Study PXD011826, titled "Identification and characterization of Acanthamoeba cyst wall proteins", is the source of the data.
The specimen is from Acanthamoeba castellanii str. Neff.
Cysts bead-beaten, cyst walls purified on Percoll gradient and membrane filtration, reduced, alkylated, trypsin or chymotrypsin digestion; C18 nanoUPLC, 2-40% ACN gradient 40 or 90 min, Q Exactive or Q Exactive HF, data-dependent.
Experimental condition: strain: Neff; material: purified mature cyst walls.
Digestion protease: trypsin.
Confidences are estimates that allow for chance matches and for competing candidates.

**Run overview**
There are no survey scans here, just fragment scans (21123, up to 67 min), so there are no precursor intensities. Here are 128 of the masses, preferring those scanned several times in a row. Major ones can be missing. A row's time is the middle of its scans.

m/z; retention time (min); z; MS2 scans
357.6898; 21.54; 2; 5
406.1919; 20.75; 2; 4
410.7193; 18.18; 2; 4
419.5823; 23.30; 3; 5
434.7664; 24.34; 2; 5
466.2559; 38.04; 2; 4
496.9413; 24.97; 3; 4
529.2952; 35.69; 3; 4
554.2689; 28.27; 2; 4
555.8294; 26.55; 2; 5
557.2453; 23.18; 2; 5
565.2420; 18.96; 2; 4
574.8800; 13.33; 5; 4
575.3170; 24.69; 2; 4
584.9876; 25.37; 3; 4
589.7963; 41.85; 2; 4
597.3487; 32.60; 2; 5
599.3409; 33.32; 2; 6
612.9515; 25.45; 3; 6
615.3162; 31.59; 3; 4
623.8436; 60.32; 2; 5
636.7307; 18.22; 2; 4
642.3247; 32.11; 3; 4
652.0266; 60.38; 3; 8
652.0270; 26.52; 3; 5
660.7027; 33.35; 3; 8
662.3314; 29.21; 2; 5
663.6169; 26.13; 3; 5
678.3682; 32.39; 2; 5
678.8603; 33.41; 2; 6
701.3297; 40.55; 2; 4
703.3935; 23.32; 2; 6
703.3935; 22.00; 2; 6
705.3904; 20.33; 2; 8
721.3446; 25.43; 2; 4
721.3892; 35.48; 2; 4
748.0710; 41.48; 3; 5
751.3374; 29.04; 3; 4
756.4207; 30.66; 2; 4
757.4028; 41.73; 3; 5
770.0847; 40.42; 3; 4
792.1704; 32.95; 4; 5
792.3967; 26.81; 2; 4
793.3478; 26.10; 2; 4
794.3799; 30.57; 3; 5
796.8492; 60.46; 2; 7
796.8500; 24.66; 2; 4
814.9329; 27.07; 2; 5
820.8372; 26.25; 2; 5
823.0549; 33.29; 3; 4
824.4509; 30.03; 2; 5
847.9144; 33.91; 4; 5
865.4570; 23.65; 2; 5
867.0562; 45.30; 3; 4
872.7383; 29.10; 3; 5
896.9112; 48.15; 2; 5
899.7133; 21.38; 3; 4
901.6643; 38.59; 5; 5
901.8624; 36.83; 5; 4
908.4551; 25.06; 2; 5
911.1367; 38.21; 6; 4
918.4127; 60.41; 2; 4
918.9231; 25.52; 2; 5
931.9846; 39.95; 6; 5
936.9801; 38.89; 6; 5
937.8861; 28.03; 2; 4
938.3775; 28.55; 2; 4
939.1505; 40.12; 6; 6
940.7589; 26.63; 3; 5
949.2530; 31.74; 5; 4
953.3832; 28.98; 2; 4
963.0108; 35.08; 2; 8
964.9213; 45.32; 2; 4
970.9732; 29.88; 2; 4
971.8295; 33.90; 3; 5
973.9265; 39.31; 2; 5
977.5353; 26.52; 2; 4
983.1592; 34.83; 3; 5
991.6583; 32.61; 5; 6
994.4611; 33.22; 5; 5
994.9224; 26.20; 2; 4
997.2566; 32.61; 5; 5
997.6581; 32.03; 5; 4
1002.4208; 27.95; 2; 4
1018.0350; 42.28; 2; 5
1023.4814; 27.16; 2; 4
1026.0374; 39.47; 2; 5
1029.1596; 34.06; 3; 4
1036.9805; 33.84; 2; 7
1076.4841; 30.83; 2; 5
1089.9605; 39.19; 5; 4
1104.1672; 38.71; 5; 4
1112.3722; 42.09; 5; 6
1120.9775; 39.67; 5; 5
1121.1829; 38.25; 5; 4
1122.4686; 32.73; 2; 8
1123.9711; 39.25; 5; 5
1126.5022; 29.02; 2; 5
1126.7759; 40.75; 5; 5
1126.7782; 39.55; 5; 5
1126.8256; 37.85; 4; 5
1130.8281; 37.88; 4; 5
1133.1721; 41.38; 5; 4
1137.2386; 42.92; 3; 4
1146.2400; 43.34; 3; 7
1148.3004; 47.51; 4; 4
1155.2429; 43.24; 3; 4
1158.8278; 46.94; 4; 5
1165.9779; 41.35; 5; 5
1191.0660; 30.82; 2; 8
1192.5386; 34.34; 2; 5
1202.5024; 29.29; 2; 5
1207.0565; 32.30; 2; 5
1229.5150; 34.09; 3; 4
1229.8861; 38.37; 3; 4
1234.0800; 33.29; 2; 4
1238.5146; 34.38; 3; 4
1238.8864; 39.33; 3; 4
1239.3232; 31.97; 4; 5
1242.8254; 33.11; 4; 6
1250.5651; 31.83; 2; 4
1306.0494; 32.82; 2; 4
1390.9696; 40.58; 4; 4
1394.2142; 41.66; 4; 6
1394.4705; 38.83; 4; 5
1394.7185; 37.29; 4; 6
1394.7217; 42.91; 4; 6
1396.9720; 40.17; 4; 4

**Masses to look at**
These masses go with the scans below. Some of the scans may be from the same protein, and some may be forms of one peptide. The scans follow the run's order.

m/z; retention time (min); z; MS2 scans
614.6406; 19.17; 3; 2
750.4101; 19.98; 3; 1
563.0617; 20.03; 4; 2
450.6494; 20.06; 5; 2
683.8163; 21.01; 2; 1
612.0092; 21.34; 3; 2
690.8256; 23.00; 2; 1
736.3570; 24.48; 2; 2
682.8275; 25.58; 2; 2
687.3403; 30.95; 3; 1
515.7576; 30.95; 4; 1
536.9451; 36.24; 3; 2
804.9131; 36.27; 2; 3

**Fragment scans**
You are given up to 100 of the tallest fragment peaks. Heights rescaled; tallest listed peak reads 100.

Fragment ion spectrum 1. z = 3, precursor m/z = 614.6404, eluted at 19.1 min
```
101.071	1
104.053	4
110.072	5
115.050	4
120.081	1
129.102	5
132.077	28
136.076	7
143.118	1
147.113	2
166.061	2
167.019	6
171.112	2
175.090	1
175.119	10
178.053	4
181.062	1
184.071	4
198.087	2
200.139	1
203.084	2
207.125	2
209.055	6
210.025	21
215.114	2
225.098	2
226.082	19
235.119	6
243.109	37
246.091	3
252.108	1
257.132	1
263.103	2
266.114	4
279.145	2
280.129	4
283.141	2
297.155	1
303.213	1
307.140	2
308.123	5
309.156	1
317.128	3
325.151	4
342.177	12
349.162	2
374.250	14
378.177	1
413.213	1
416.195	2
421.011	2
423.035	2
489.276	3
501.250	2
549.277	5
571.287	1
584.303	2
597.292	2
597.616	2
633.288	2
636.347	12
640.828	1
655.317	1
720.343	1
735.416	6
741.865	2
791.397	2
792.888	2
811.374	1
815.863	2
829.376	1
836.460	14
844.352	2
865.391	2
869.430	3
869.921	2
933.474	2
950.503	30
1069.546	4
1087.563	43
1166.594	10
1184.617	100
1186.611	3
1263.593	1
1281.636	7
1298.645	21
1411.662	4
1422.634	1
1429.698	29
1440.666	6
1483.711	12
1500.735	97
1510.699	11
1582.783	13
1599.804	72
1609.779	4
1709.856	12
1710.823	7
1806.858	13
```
Ions assigned:
101.071 immonium Q
104.053 immonium M
110.072 immonium H
120.081 immonium F
143.118 internal-VA-CO
171.112 internal-VA
175.090 internal-AM-CO
175.119 y1
200.139 internal-AK
203.084 internal-AM
207.125 internal-PH-CO
215.114 a2
225.098 b2-H2O
226.082 b2-NH3
235.119 internal-PH
243.109 b2
246.091 internal-MN
252.108 internal-HN
263.103 internal-FD
303.213 y2
317.128 internal-AMN
325.151 b3-NH3
342.177 b3
349.162 internal-NPH
374.250 y3
413.213 b4
416.195 internal-VAMN
489.276 y4
549.277 internal-PHNTV
584.303 y10-NH3++
636.347 y5
640.828 y11-H2O++
735.416 y6
741.865 y13-H2O++
791.397 y14-H2O++
836.460 y7
933.474 y8-NH3
950.503 y8
1069.546 y9-H2O
1087.563 y9
1166.594 y10-H2O
1184.617 y10
1281.636 y11-NH3
1429.698 y12
1483.711 y13-NH3
1500.735 y13
1582.783 y14-NH3
1599.804 y14
1709.856 y15-H2O
1710.823 y15-NH3
Peptide candidates:
- NQVAMNPHNTVFDAKR [almost certain]

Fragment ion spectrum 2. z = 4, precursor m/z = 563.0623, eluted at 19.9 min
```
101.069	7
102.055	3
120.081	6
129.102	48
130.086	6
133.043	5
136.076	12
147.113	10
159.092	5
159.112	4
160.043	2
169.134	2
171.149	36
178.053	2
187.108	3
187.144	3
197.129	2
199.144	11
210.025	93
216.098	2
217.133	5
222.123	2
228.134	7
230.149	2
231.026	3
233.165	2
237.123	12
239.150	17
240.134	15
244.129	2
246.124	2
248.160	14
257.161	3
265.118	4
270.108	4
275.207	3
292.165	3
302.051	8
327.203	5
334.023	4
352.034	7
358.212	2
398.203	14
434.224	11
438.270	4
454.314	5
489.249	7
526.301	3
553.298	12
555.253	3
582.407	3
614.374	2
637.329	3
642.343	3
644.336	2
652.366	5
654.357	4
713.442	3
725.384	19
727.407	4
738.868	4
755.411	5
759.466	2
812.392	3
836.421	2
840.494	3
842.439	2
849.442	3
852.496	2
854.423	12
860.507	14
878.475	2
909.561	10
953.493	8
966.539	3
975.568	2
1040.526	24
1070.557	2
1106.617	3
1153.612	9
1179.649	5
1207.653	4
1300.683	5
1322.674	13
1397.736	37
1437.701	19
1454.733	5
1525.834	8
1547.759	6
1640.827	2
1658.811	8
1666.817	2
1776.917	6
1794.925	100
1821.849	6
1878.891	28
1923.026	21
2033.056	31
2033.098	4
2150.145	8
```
Ions assigned:
101.069 immonium Q
102.055 immonium E
120.081 immonium F
129.102 y1-H2O
130.086 y1-NH3
136.076 immonium Y
147.113 y1
159.112 internal-SV-CO
171.149 a2
187.108 internal-SV
199.144 b2
228.134 internal-VQ
230.149 y2-H2O
244.129 internal-DK
248.160 y2
257.161 internal-QK
270.108 internal-PGD
292.165 internal-YK
327.203 b3
358.212 internal-PFI
398.203 internal-KPGD
434.224 y4
438.270 b4-NH3
725.384 y6
836.421 y7-H2O
849.442 y15++
852.496 b8
854.423 y7
953.493 y8
1040.526 y9
1153.612 y10
1300.683 y11
1397.736 y12
1525.834 y13
1776.917 y16-H2O
1794.925 y16
1923.026 y17
2033.056 y18-H2O
2150.145 y19
Peptide candidates:
- VVQKPGDKPFISVEYKGETK [almost certain]

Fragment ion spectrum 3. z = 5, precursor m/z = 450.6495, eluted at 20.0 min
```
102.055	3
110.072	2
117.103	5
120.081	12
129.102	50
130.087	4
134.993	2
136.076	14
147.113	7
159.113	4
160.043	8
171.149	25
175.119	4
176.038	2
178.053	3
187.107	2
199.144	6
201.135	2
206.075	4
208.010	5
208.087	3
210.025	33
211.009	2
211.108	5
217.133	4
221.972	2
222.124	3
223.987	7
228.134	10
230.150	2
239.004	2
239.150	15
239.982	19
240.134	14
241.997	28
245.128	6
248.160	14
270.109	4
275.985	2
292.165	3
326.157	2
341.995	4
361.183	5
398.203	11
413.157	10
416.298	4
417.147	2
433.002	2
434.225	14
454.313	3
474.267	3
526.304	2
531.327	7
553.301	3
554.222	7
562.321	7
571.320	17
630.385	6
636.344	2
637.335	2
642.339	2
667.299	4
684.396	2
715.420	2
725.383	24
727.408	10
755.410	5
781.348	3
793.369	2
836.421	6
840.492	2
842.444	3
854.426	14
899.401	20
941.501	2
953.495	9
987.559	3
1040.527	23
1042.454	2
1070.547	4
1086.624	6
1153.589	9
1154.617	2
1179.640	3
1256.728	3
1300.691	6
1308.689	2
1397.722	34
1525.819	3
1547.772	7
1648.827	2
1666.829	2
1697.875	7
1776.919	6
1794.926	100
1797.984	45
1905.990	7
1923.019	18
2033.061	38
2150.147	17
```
The same neutral mass as scan 2, in a different charge state and at about the same time. The peaks in common include scan 2's y7, y8, y9, y12, y13, y16, y17 and y19.
Ions assigned:
102.055 immonium E
120.081 immonium F
129.102 y1-H2O
130.087 y1-NH3
136.076 immonium Y
147.113 y1
159.113 internal-SV-CO
171.149 a2
187.107 internal-SV
199.144 b2
217.133 internal-PF-CO
228.134 internal-VQ
230.150 y2-H2O
245.128 internal-PF
248.160 y2
270.109 internal-PGD
292.165 internal-YK
398.203 internal-KPGD
434.225 y4
562.321 y5
725.383 y6
836.421 y7-H2O
854.426 y7
953.495 y8
1040.527 y9
1397.722 y12
1525.819 y13
1697.875 y15
1776.919 y16-H2O
1794.926 y16
1797.984 b16-H2O
1905.990 y17-NH3
1923.019 y17
2033.061 y18-H2O
2150.147 y19
Peptide candidates:
- VVQKPGDKPFISVEYKGETK [almost certain]

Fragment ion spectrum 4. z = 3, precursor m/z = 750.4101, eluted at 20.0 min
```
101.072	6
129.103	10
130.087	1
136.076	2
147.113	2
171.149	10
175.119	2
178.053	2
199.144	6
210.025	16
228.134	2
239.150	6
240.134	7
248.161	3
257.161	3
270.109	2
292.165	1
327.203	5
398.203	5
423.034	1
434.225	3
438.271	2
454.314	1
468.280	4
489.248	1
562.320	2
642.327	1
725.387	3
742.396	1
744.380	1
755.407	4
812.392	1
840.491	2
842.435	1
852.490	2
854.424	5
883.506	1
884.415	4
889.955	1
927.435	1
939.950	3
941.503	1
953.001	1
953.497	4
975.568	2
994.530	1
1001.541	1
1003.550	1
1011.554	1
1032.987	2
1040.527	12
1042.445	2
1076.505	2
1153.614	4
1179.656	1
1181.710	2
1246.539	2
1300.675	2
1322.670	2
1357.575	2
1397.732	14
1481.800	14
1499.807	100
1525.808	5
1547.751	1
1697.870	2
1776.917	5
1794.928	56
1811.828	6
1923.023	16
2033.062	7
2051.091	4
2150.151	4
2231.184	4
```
Same neutral mass as scan 3, in a different charge state and at about the same time. The peaks in common include that scan's y7, y8, y9, y12, y15, y16, y17 and y19.
Ions assigned:
101.072 immonium Q
129.103 y1-H2O
130.087 y1-NH3
136.076 immonium Y
147.113 y1
171.149 a2
199.144 b2
228.134 internal-VQ
248.161 y2
257.161 internal-QK
270.109 internal-PGD
292.165 internal-YK
327.203 b3
398.203 internal-KPGD
434.225 y4
438.271 b4-NH3
562.320 y5
642.327 y11-NH3++
725.387 y6
852.490 b8
854.424 y7
953.001 y17-H2O++
953.497 y8
1001.541 b18++
1040.527 y9
1153.614 y10
1300.675 y11
1397.732 y12
1697.870 y15
1776.917 y16-H2O
1794.928 y16
1923.023 y17
2033.062 y18-H2O
2051.091 y18
2150.151 y19
Peptide candidates:
- VVQKPGDKPFISVEYKGETK [almost certain]

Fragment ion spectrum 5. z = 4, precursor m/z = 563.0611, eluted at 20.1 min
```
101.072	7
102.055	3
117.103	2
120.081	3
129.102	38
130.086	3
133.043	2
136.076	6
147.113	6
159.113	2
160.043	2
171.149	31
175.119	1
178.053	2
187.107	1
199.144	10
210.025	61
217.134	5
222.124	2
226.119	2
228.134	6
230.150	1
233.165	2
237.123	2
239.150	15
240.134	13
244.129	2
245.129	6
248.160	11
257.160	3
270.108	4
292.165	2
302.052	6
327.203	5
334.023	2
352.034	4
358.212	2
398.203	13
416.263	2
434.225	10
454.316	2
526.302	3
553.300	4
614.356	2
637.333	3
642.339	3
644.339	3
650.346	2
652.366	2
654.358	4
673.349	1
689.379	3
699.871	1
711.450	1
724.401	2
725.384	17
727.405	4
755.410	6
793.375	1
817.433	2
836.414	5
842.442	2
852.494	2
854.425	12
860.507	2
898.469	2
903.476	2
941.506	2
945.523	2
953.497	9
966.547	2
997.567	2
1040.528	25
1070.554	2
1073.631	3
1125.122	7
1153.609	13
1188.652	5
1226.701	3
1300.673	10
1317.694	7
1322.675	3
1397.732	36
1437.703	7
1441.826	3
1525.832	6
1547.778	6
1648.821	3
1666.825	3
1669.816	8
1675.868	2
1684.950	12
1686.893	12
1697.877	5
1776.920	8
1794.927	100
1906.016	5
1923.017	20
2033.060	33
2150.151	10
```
The same neutral mass as scan 3, in a different charge state and at about the same time. Recurring here: that scan's y8, y9, y12, y13, y15, y16, y17 and y19.
Ions assigned:
101.072 immonium Q
102.055 immonium E
120.081 immonium F
129.102 y1-H2O
130.086 y1-NH3
136.076 immonium Y
147.113 y1
159.113 internal-SV-CO
171.149 a2
187.107 internal-SV
199.144 b2
217.134 internal-PF-CO
228.134 internal-VQ
230.150 y2-H2O
244.129 internal-DK
245.129 internal-PF
248.160 y2
257.160 internal-QK
270.108 internal-PGD
292.165 internal-YK
327.203 b3
358.212 internal-PFI
398.203 internal-KPGD
434.225 y4
724.401 b7
725.384 y6
836.414 y7-H2O
852.494 b8
854.425 y7
953.497 y8
1040.528 y9
1153.609 y10
1300.673 y11
1397.732 y12
1525.832 y13
1697.877 y15
1776.920 y16-H2O
1794.927 y16
1923.017 y17
2033.060 y18-H2O
2150.151 y19
Peptide candidates:
- VVQKPGDKPFISVEYKGETK [almost certain]

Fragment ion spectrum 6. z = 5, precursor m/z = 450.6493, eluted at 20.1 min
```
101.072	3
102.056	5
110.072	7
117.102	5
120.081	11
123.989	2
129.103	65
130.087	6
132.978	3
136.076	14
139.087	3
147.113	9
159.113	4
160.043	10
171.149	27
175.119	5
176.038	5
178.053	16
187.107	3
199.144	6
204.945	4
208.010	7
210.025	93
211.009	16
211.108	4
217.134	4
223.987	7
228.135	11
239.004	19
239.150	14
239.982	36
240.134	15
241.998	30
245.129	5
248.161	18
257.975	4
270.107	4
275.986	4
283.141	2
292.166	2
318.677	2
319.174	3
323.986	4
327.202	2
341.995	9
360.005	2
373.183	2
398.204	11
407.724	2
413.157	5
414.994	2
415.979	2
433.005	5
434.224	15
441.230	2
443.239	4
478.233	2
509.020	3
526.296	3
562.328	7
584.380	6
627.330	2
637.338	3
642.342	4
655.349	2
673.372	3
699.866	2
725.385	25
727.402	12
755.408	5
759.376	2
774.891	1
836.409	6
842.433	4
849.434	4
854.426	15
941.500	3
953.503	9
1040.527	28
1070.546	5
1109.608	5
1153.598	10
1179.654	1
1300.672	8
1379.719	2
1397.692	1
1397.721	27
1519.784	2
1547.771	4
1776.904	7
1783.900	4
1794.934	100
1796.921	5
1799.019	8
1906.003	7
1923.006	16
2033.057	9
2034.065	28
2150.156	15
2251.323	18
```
Same precursor as scan 3 and at about the same time. Shared peaks include scan 3's y6, y7, y8, y9, y12, y16, y17 and y19.
Ions assigned:
101.072 immonium Q
102.056 immonium E
120.081 immonium F
129.103 y1-H2O
130.087 y1-NH3
136.076 immonium Y
147.113 y1
159.113 internal-SV-CO
171.149 a2
187.107 internal-SV
199.144 b2
217.134 internal-PF-CO
228.135 internal-VQ
245.129 internal-PF
248.161 y2
270.107 internal-PGD
292.166 internal-YK
327.202 b3
398.204 internal-KPGD
434.224 y4
478.233 internal-EYKG
562.328 y5
725.385 y6
836.409 y7-H2O
849.434 y15++
854.426 y7
953.503 y8
1040.527 y9
1153.598 y10
1300.672 y11
1379.719 y12-H2O
1397.721 y12
1776.904 y16-H2O
1794.934 y16
1906.003 y17-NH3
1923.006 y17
2033.057 y18-H2O
2034.065 y18-NH3
2150.156 y19
Peptide candidates:
- VVQKPGDKPFISVEYKGETK [almost certain]

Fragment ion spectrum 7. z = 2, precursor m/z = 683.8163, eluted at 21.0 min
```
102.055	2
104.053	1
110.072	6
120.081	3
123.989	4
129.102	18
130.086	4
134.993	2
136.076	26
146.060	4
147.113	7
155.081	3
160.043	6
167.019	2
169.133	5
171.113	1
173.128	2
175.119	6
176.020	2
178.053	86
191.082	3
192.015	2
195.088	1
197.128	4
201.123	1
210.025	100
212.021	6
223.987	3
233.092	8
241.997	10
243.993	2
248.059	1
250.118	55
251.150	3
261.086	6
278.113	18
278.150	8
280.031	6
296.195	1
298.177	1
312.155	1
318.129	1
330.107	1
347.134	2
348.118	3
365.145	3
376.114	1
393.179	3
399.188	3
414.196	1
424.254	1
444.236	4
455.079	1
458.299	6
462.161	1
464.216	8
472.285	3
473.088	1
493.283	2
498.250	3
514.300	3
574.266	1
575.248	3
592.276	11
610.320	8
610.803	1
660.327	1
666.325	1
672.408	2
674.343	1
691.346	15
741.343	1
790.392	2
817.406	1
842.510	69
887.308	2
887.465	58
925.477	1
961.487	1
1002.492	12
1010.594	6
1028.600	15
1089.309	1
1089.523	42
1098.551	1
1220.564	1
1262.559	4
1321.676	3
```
Ions assigned:
104.053 immonium M
129.102 y1-H2O
130.086 y1-NH3
136.076 immonium Y
147.113 y1
250.118 a2
261.086 b2-NH3
278.113 b2
278.150 y2
296.195 internal-PVV
312.155 internal-DPV
347.134 b3-H2O
348.118 b3-NH3
365.145 b3
393.179 y3
399.188 internal-SDPV
414.196 internal-VQAD
424.254 internal-PVVQ
444.236 y8++
462.161 b4-H2O
464.216 y4
574.266 y5-H2O
575.248 y5-NH3
592.276 y5
610.320 internal-PVVQAD
691.346 y6
887.465 y8
1002.492 y9
1089.523 y10
Peptide candidates:
- NYSDPVVQADMK [almost certain]

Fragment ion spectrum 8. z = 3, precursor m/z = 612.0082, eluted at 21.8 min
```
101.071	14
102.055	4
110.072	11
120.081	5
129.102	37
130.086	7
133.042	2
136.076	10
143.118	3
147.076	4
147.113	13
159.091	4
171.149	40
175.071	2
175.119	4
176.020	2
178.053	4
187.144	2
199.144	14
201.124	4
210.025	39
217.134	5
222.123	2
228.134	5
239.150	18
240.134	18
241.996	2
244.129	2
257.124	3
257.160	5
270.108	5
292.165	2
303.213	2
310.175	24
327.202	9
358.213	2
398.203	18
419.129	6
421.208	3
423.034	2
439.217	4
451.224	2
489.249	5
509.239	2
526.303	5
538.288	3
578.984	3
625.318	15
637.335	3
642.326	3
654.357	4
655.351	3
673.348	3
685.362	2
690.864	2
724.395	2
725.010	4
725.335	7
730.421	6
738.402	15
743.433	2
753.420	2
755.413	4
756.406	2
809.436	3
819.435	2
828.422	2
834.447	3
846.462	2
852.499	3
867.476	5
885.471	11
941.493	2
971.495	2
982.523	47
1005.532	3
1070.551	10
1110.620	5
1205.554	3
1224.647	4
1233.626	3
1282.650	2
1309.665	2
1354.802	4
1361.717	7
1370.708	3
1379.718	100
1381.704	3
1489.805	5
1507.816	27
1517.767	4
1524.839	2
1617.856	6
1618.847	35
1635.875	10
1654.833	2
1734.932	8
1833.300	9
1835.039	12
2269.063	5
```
Relative to scan 4, this peptide measures about 415.21 Da lighter. Recurring here: scan 4's b2, b3, b8 and y1. Shifted by that mass: that scan's y6 to 310.175 (y2 here), y7 to 439.217 (y3 here), y8 to 538.288 (y4 here), y9 to 625.318 (y5 here), y10 to 738.402 (y6 here).
Ions assigned:
101.071 immonium Q
102.055 immonium E
120.081 immonium F
129.102 y1-H2O
130.086 y1-NH3
136.076 immonium Y
147.076 y2-NH3++
147.113 y1
171.149 a2
199.144 b2
201.124 internal-IS
228.134 internal-VQ
244.129 internal-DK
257.160 internal-QK
270.108 internal-PGD
292.165 y2-H2O
310.175 y2
327.202 b3
358.213 internal-PFI
398.203 internal-KPGD
421.208 y3-H2O
439.217 y3
538.288 y4
578.984 y15+++
625.318 y5
642.326 internal-PGDKPF
724.395 b7
738.402 y6
809.436 y14-H2O++
852.499 b8
885.471 y7
982.523 y8
1110.620 y9
1361.717 y12-H2O
1379.718 y12
1489.805 y13-H2O
1507.816 y13
1524.839 b14
1617.856 y14-H2O
1618.847 y14-NH3
1635.875 y14
1734.932 y15
Peptide candidates:
- VVQKPGDKPFISVEYK [almost certain]

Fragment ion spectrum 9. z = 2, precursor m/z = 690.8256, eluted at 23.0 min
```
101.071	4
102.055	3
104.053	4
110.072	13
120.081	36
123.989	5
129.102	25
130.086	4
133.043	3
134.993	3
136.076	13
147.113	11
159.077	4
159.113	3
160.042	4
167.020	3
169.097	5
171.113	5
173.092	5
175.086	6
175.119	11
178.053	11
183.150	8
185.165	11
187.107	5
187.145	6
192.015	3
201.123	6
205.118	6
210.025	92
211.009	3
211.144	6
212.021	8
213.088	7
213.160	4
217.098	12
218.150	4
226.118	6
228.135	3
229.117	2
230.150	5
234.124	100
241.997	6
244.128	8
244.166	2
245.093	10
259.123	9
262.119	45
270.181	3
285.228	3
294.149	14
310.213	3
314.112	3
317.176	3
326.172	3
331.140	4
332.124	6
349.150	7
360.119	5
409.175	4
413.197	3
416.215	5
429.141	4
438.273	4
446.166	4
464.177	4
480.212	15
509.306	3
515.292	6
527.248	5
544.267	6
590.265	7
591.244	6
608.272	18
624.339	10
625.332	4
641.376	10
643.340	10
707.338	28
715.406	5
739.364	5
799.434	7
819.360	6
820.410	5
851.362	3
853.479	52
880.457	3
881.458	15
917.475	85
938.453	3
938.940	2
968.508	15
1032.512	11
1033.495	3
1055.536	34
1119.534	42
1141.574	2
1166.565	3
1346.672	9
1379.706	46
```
Ions assigned:
101.071 immonium Q
104.053 immonium M
120.081 immonium F
129.102 y1-H2O
130.086 y1-NH3
147.113 y1
183.150 internal-PI-CO
185.165 internal-IV-CO
211.144 internal-PI
213.088 internal-DP
213.160 internal-IV
228.135 internal-VQ
230.150 y2-CH4SO
234.124 a2
245.093 b2-NH3
262.119 b2
294.149 y2
310.213 internal-PIV
326.172 internal-DPI
331.140 b3-H2O
332.124 b3-NH3
349.150 b3
409.175 y3
416.215 y4-CH4SO
438.273 internal-PIVQ
446.166 b4-H2O
464.177 b4
480.212 y4
509.306 internal-PIVQA
590.265 y5-H2O
591.244 y5-NH3
608.272 y5
624.339 internal-PIVQAD
643.340 y6-CH4SO
707.338 y6
853.479 y8-CH4SO
917.475 y8
968.508 y9-CH4SO
1032.512 y9
1055.536 y10-CH4SO
1119.534 y10
Peptide candidates:
- NFSDPIVQADM[+15.9949]K [almost certain]

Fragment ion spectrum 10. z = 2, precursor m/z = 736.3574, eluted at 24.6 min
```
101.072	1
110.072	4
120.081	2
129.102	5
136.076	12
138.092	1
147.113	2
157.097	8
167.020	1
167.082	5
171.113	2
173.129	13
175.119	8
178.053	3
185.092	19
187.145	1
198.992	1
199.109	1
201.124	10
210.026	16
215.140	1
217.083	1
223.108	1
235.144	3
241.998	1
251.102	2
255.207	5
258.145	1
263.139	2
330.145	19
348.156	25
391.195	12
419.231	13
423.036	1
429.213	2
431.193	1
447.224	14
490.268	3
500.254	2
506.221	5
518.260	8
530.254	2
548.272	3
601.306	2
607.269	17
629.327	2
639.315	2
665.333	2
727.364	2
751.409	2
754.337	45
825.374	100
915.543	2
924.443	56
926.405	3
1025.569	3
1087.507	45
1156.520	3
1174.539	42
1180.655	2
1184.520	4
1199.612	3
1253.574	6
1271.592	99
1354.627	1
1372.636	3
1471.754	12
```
Ions assigned:
120.081 immonium F
136.076 immonium Y
157.097 internal-PS-CO
167.082 internal-PS-H2O
171.113 internal-VA
173.129 a2
175.119 y1
185.092 internal-PS
199.109 internal-TP
201.124 b2
217.083 internal-TD
223.108 internal-SY-CO
235.144 internal-YV-CO
251.102 internal-SY
263.139 internal-YV
330.145 internal-PSY-H2O
348.156 internal-PSY
391.195 y3
419.231 internal-VAFT
447.224 internal-PSYV
506.221 y4
518.260 internal-PSYVA
548.272 b5
607.269 y5
629.327 b6-H2O
665.333 internal-PSYVAF
754.337 y6
825.374 y7
924.443 y8
1087.507 y9
1156.520 y10-H2O
1174.539 y10
1253.574 y11-H2O
1271.592 y11
1354.627 y12-H2O
1372.636 y12
Peptide candidates:
- VTPSYVAFTDSER [almost certain]

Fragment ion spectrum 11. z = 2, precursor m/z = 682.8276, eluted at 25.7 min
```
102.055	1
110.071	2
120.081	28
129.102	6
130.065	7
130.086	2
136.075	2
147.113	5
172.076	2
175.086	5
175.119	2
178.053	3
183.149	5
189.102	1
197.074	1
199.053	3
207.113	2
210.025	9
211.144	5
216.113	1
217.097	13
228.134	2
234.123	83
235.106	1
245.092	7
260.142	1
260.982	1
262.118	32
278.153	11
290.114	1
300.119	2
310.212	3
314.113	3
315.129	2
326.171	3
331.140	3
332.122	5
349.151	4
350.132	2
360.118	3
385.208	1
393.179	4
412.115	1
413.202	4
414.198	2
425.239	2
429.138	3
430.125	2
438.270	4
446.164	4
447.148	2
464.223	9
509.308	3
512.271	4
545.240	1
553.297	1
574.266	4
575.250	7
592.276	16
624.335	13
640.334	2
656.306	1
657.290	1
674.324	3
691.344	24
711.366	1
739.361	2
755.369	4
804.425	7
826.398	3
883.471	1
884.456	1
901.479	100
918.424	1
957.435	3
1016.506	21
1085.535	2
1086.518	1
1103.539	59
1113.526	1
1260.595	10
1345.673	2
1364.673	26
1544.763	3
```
Relative to scan 9, this peptide measures about 16.00 Da lighter. Recurring here: that scan's b2, b3 and y1. Shifted by that mass: that scan's y2 to 278.153, y3 to 393.179, y5 to 592.276, y6 to 691.344, y8 to 901.479.
Ions assigned:
120.081 immonium F
129.102 y1-H2O
130.086 y1-NH3
147.113 y1
183.149 internal-PI-CO
207.113 internal-FS-CO
211.144 internal-PI
217.097 internal-FS-H2O
228.134 internal-VQ
234.123 a2
235.106 internal-FS
245.092 b2-NH3
260.142 y2-H2O
262.118 b2
278.153 y2
300.119 internal-SDP
310.212 internal-PIV
315.129 internal-QAD
326.171 internal-DPI
331.140 b3-H2O
332.122 b3-NH3
349.151 b3
350.132 internal-FSD
393.179 y3
413.202 internal-SDPI
414.198 internal-VQAD
425.239 internal-DPIV
438.270 internal-PIVQ
446.164 b4-H2O
447.148 b4-NH3
509.308 internal-PIVQA
574.266 y5-H2O
575.250 y5-NH3
592.276 y5
624.335 internal-PIVQAD
656.306 b6-H2O
657.290 b6-NH3
691.344 y6
755.369 b7-H2O
804.425 y7
883.471 y8-H2O
884.456 y8-NH3
901.479 y8
1016.506 y9
1085.535 y10-H2O
1086.518 y10-NH3
1103.539 y10
Peptide candidates:
- NFSDPIVQADMK [almost certain]

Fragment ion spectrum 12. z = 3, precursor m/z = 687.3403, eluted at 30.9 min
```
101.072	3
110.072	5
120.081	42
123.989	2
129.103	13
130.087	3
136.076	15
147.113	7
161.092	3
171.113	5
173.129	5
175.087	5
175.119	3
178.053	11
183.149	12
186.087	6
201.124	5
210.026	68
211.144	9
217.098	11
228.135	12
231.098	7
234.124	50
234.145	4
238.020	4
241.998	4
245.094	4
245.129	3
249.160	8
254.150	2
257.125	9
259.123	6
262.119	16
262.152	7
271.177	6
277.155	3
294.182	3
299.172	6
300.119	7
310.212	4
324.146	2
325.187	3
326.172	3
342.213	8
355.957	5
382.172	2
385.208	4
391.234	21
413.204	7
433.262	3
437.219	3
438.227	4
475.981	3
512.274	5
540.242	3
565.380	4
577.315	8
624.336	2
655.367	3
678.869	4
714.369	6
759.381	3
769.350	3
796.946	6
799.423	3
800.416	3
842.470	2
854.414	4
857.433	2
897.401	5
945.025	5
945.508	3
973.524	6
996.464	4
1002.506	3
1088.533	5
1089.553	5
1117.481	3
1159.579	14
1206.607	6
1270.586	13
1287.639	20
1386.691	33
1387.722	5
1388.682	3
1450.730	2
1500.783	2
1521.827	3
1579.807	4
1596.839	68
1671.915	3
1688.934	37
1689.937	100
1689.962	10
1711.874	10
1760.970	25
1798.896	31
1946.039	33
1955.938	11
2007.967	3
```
Against scan 11, this peptide measures about 695.36 Da heavier. Recurring here: scan 11's b2 and y1. Shifted by that mass: scan 11's y3 to 1088.533 (y8 here), y5 to 1287.639 (y10 here), y6 to 1386.691 (y11 here), y8 to 1596.839 (y13 here), y9 to 1711.874 (y14 here).
Ions assigned:
101.072 immonium Q
110.072 immonium H
120.081 immonium F
129.103 y1-H2O
130.087 y1-NH3
147.113 y1
234.124 a2
245.094 b2-NH3
262.119 b2
277.155 y2-NH3
294.182 y2
299.172 internal-VQA
300.119 internal-SDP
310.212 internal-PIV
326.172 internal-DPI
391.234 y3
413.204 internal-SDPI
577.315 y4
624.336 internal-PIVQAD
714.369 y5
842.470 y6
1088.533 y8
1159.579 y9
1287.639 y10
1386.691 y11
1579.807 y13-NH3
1596.839 y13
1711.874 y14
1798.896 y15
Peptide candidates:
- NFSDPIVQADMKHWPFK [almost certain]

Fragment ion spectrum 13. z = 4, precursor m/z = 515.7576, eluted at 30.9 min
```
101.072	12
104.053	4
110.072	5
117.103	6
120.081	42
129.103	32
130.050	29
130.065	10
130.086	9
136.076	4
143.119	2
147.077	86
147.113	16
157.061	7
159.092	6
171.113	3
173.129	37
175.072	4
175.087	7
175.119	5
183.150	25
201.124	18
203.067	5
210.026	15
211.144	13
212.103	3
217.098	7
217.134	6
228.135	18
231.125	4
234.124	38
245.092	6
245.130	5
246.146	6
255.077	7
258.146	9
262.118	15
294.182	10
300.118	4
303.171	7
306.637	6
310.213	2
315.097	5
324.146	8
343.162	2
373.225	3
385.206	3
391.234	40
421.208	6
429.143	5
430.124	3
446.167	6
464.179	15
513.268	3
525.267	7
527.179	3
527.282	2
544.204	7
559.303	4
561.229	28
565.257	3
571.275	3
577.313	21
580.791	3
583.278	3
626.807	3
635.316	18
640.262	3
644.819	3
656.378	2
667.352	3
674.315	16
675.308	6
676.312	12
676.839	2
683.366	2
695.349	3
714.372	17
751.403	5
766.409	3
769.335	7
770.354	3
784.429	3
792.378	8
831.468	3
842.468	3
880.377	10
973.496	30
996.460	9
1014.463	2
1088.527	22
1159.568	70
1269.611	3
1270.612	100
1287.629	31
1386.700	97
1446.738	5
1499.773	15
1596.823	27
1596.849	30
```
Same neutral mass as scan 12, in a different charge state and at about the same time. The peaks in common include that scan's y4, y5, y6, y8, y9, y10, y11 and y13.
Ions assigned:
101.072 immonium Q
104.053 immonium M
110.072 immonium H
120.081 immonium F
129.103 y1-H2O
130.086 y1-NH3
147.113 y1
159.092 immonium W
175.072 internal-SD-CO
183.150 internal-PI-CO
203.067 internal-SD
211.144 internal-PI
217.134 internal-PF-CO
228.135 internal-VQ
234.124 a2
245.092 b2-NH3
245.130 internal-PF
262.118 b2
294.182 y2
300.118 internal-SDP
310.213 internal-PIV
324.146 internal-HW
373.225 y3-H2O
391.234 y3
446.167 b4-H2O
464.179 b4
544.204 b5-NH3
559.303 y4-H2O
561.229 b5
577.313 y4
583.278 internal-MKHW
635.316 y10-H2O++
674.315 b6
714.372 y5
842.468 y6
1088.527 y8
1159.568 y9
1269.611 y10-H2O
1270.612 y10-NH3
1287.629 y10
1386.700 y11
1499.773 y12
1596.823 y13
Peptide candidates:
- NFSDPIVQADMKHWPFK [almost certain]

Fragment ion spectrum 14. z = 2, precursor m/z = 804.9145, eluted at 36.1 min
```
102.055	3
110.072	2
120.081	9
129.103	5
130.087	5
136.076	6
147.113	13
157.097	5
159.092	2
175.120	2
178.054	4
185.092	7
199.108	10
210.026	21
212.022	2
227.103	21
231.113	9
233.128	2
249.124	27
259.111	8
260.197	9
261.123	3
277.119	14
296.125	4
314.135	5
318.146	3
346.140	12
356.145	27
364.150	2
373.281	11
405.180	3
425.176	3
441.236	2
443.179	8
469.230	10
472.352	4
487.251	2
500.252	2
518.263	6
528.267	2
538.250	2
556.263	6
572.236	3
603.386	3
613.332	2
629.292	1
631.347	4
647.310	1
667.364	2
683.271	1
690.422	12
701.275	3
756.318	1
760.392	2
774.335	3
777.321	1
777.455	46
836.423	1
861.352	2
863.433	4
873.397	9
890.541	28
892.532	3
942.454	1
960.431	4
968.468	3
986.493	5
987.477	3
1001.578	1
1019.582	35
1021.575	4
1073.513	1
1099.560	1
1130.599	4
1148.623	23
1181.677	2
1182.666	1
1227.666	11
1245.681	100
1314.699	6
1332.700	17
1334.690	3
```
Ions assigned:
102.055 a1
120.081 immonium F
129.103 y1-H2O
130.087 y1-NH3
147.113 y1
157.097 internal-SP-CO
185.092 internal-SP
199.108 internal-PE-CO
227.103 internal-PE
249.124 a2
259.111 b2-H2O
260.197 y2
277.119 b2
296.125 internal-SPE-H2O
314.135 internal-SPE
318.146 internal-SMV
346.140 b3-H2O
356.145 internal-PEE
364.150 b3
373.281 y3
405.180 internal-SSMV
443.179 internal-SPEE
469.230 internal-PEEI
472.352 y4
556.263 internal-PEEIS
572.236 b5-H2O
603.386 y5
690.422 y6
701.275 b6-H2O
777.455 y7
890.541 y8
1001.578 y9-H2O
1019.582 y9
1148.623 y10
1227.666 y11-H2O
1245.681 y11
1314.699 y12-H2O
1332.700 y12
Peptide candidates:
- EFSPEEISSMVLIK [almost certain]

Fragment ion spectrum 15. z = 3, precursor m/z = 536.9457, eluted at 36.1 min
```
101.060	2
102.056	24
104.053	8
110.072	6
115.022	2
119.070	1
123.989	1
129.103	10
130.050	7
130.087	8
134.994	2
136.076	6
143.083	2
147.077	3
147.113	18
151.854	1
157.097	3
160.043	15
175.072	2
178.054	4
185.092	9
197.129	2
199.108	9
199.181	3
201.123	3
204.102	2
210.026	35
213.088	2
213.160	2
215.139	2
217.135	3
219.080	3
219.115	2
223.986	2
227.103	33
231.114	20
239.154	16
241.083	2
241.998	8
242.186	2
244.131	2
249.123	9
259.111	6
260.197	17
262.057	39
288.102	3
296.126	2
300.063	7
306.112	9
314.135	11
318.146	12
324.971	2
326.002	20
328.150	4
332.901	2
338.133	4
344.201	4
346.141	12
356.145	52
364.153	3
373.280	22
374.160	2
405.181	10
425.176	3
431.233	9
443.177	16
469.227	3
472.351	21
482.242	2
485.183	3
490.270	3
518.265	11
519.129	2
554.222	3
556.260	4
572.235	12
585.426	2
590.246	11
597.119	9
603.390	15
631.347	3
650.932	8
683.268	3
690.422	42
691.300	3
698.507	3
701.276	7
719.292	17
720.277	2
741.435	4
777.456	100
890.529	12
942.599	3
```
Same neutral mass as scan 14, in a different charge state and at about the same time. Shared peaks include that scan's y1, y2, y3, y4, y5, y6, y7 and y8.
Ions assigned:
102.056 a1
104.053 immonium M
129.103 y1-H2O
130.087 y1-NH3
147.077 internal-SS-CO
147.113 y1
157.097 internal-SP-CO
175.072 internal-SS
185.092 internal-SP
199.108 internal-PE-CO
201.123 internal-IS
213.160 internal-VL
219.080 internal-SM
227.103 internal-PE
242.186 y2-H2O
249.123 a2
259.111 b2-H2O
260.197 y2
288.102 internal-SSM-H2O
296.126 internal-SPE-H2O
306.112 internal-SSM
314.135 internal-SPE
338.133 internal-PEE-H2O
344.201 internal-MVL
346.141 b3-H2O
356.145 internal-PEE
364.153 b3
373.280 y3
405.181 internal-SSMV
431.233 internal-SMVL
443.177 internal-SPEE
469.227 internal-PEEI
472.351 y4
556.260 internal-PEEIS
572.235 b5-H2O
590.246 b5
603.390 y5
690.422 y6
701.276 b6-H2O
719.292 b6
777.456 y7
890.529 y8
Peptide candidates:
- EFSPEEISSMVLIK [almost certain]

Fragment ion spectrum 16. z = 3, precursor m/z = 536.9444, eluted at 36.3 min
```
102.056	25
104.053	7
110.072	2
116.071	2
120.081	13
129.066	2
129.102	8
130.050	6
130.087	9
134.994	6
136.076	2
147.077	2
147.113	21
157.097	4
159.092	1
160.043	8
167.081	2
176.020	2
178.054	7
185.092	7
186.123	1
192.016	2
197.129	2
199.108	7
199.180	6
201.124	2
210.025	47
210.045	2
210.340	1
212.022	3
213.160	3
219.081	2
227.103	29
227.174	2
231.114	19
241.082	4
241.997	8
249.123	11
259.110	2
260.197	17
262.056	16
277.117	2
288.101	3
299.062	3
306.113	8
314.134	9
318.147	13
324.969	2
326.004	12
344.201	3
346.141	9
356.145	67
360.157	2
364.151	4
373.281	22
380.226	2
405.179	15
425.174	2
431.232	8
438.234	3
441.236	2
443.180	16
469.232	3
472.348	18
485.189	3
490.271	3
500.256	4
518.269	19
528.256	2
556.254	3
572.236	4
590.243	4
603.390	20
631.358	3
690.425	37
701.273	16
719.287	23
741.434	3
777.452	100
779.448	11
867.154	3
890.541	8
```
The same neutral mass as scan 14, at another charge and at about the same time. The peaks in common include scan 14's y1, y2, y3, y4, y5, y6, y7 and y8.
Ions assigned:
102.056 a1
104.053 immonium M
120.081 immonium F
129.102 y1-H2O
130.087 y1-NH3
147.113 y1
157.097 internal-SP-CO
167.081 internal-SP-H2O
185.092 internal-SP
199.108 internal-PE-CO
199.180 internal-LI-CO
201.124 internal-IS
213.160 internal-VL
219.081 internal-SM
227.103 internal-PE
227.174 internal-LI
231.114 internal-MV
249.123 a2
259.110 b2-H2O
260.197 y2
277.117 b2
288.101 internal-SSM-H2O
306.113 internal-SSM
314.134 internal-SPE
318.147 internal-SMV
344.201 internal-MVL
346.141 b3-H2O
356.145 internal-PEE
364.151 b3
373.281 y3
380.226 y7-H2O++
405.179 internal-SSMV
431.232 internal-SMVL
443.180 internal-SPEE
469.232 internal-PEEI
472.348 y4
572.236 b5-H2O
590.243 b5
603.390 y5
690.425 y6
701.273 b6-H2O
719.287 b6
777.452 y7
890.541 y8
Peptide candidates:
- EFSPEEISSMVLIK [almost certain]

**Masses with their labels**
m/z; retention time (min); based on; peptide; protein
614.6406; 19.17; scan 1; NQVAMNPHNTVFDAKR; High molecular weight heat shock protein (L8GG56)
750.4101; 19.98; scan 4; VVQKPGDKPFISVEYKGETK; High molecular weight heat shock protein (L8GG56)
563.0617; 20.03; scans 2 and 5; VVQKPGDKPFISVEYKGETK; High molecular weight heat shock protein (L8GG56)
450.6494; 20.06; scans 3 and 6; VVQKPGDKPFISVEYKGETK; High molecular weight heat shock protein (L8GG56)
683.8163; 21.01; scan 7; NYSDPVVQADMK; a variant or close relative of High molecular weight heat shock protein (L8GG56)
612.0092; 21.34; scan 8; VVQKPGDKPFISVEYK; High molecular weight heat shock protein (L8GG56)
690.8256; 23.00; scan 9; NFSDPIVQADM[+15.9949]K; High molecular weight heat shock protein (L8GG56)
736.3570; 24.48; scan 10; VTPSYVAFTDSER; High molecular weight heat shock protein (L8GG56)
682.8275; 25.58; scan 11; NFSDPIVQADMK; High molecular weight heat shock protein (L8GG56)
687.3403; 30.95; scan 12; NFSDPIVQADMKHWPFK; High molecular weight heat shock protein (L8GG56)
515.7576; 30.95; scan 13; NFSDPIVQADMKHWPFK; High molecular weight heat shock protein (L8GG56)
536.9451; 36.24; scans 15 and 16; EFSPEEISSMVLIK; a variant or close relative of High molecular weight heat shock protein (L8GG56)
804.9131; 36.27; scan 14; EFSPEEISSMVLIK; a variant or close relative of High molecular weight heat shock protein (L8GG56)

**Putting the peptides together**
- Scans 1, 2, 3, 4, 5, 6, 7, 8, 9, 10, 11, 12, 13, 14, 15 and 16: 8 peptides of High molecular weight heat shock protein (ACA1_387860, L8GG56) or of its close relatives.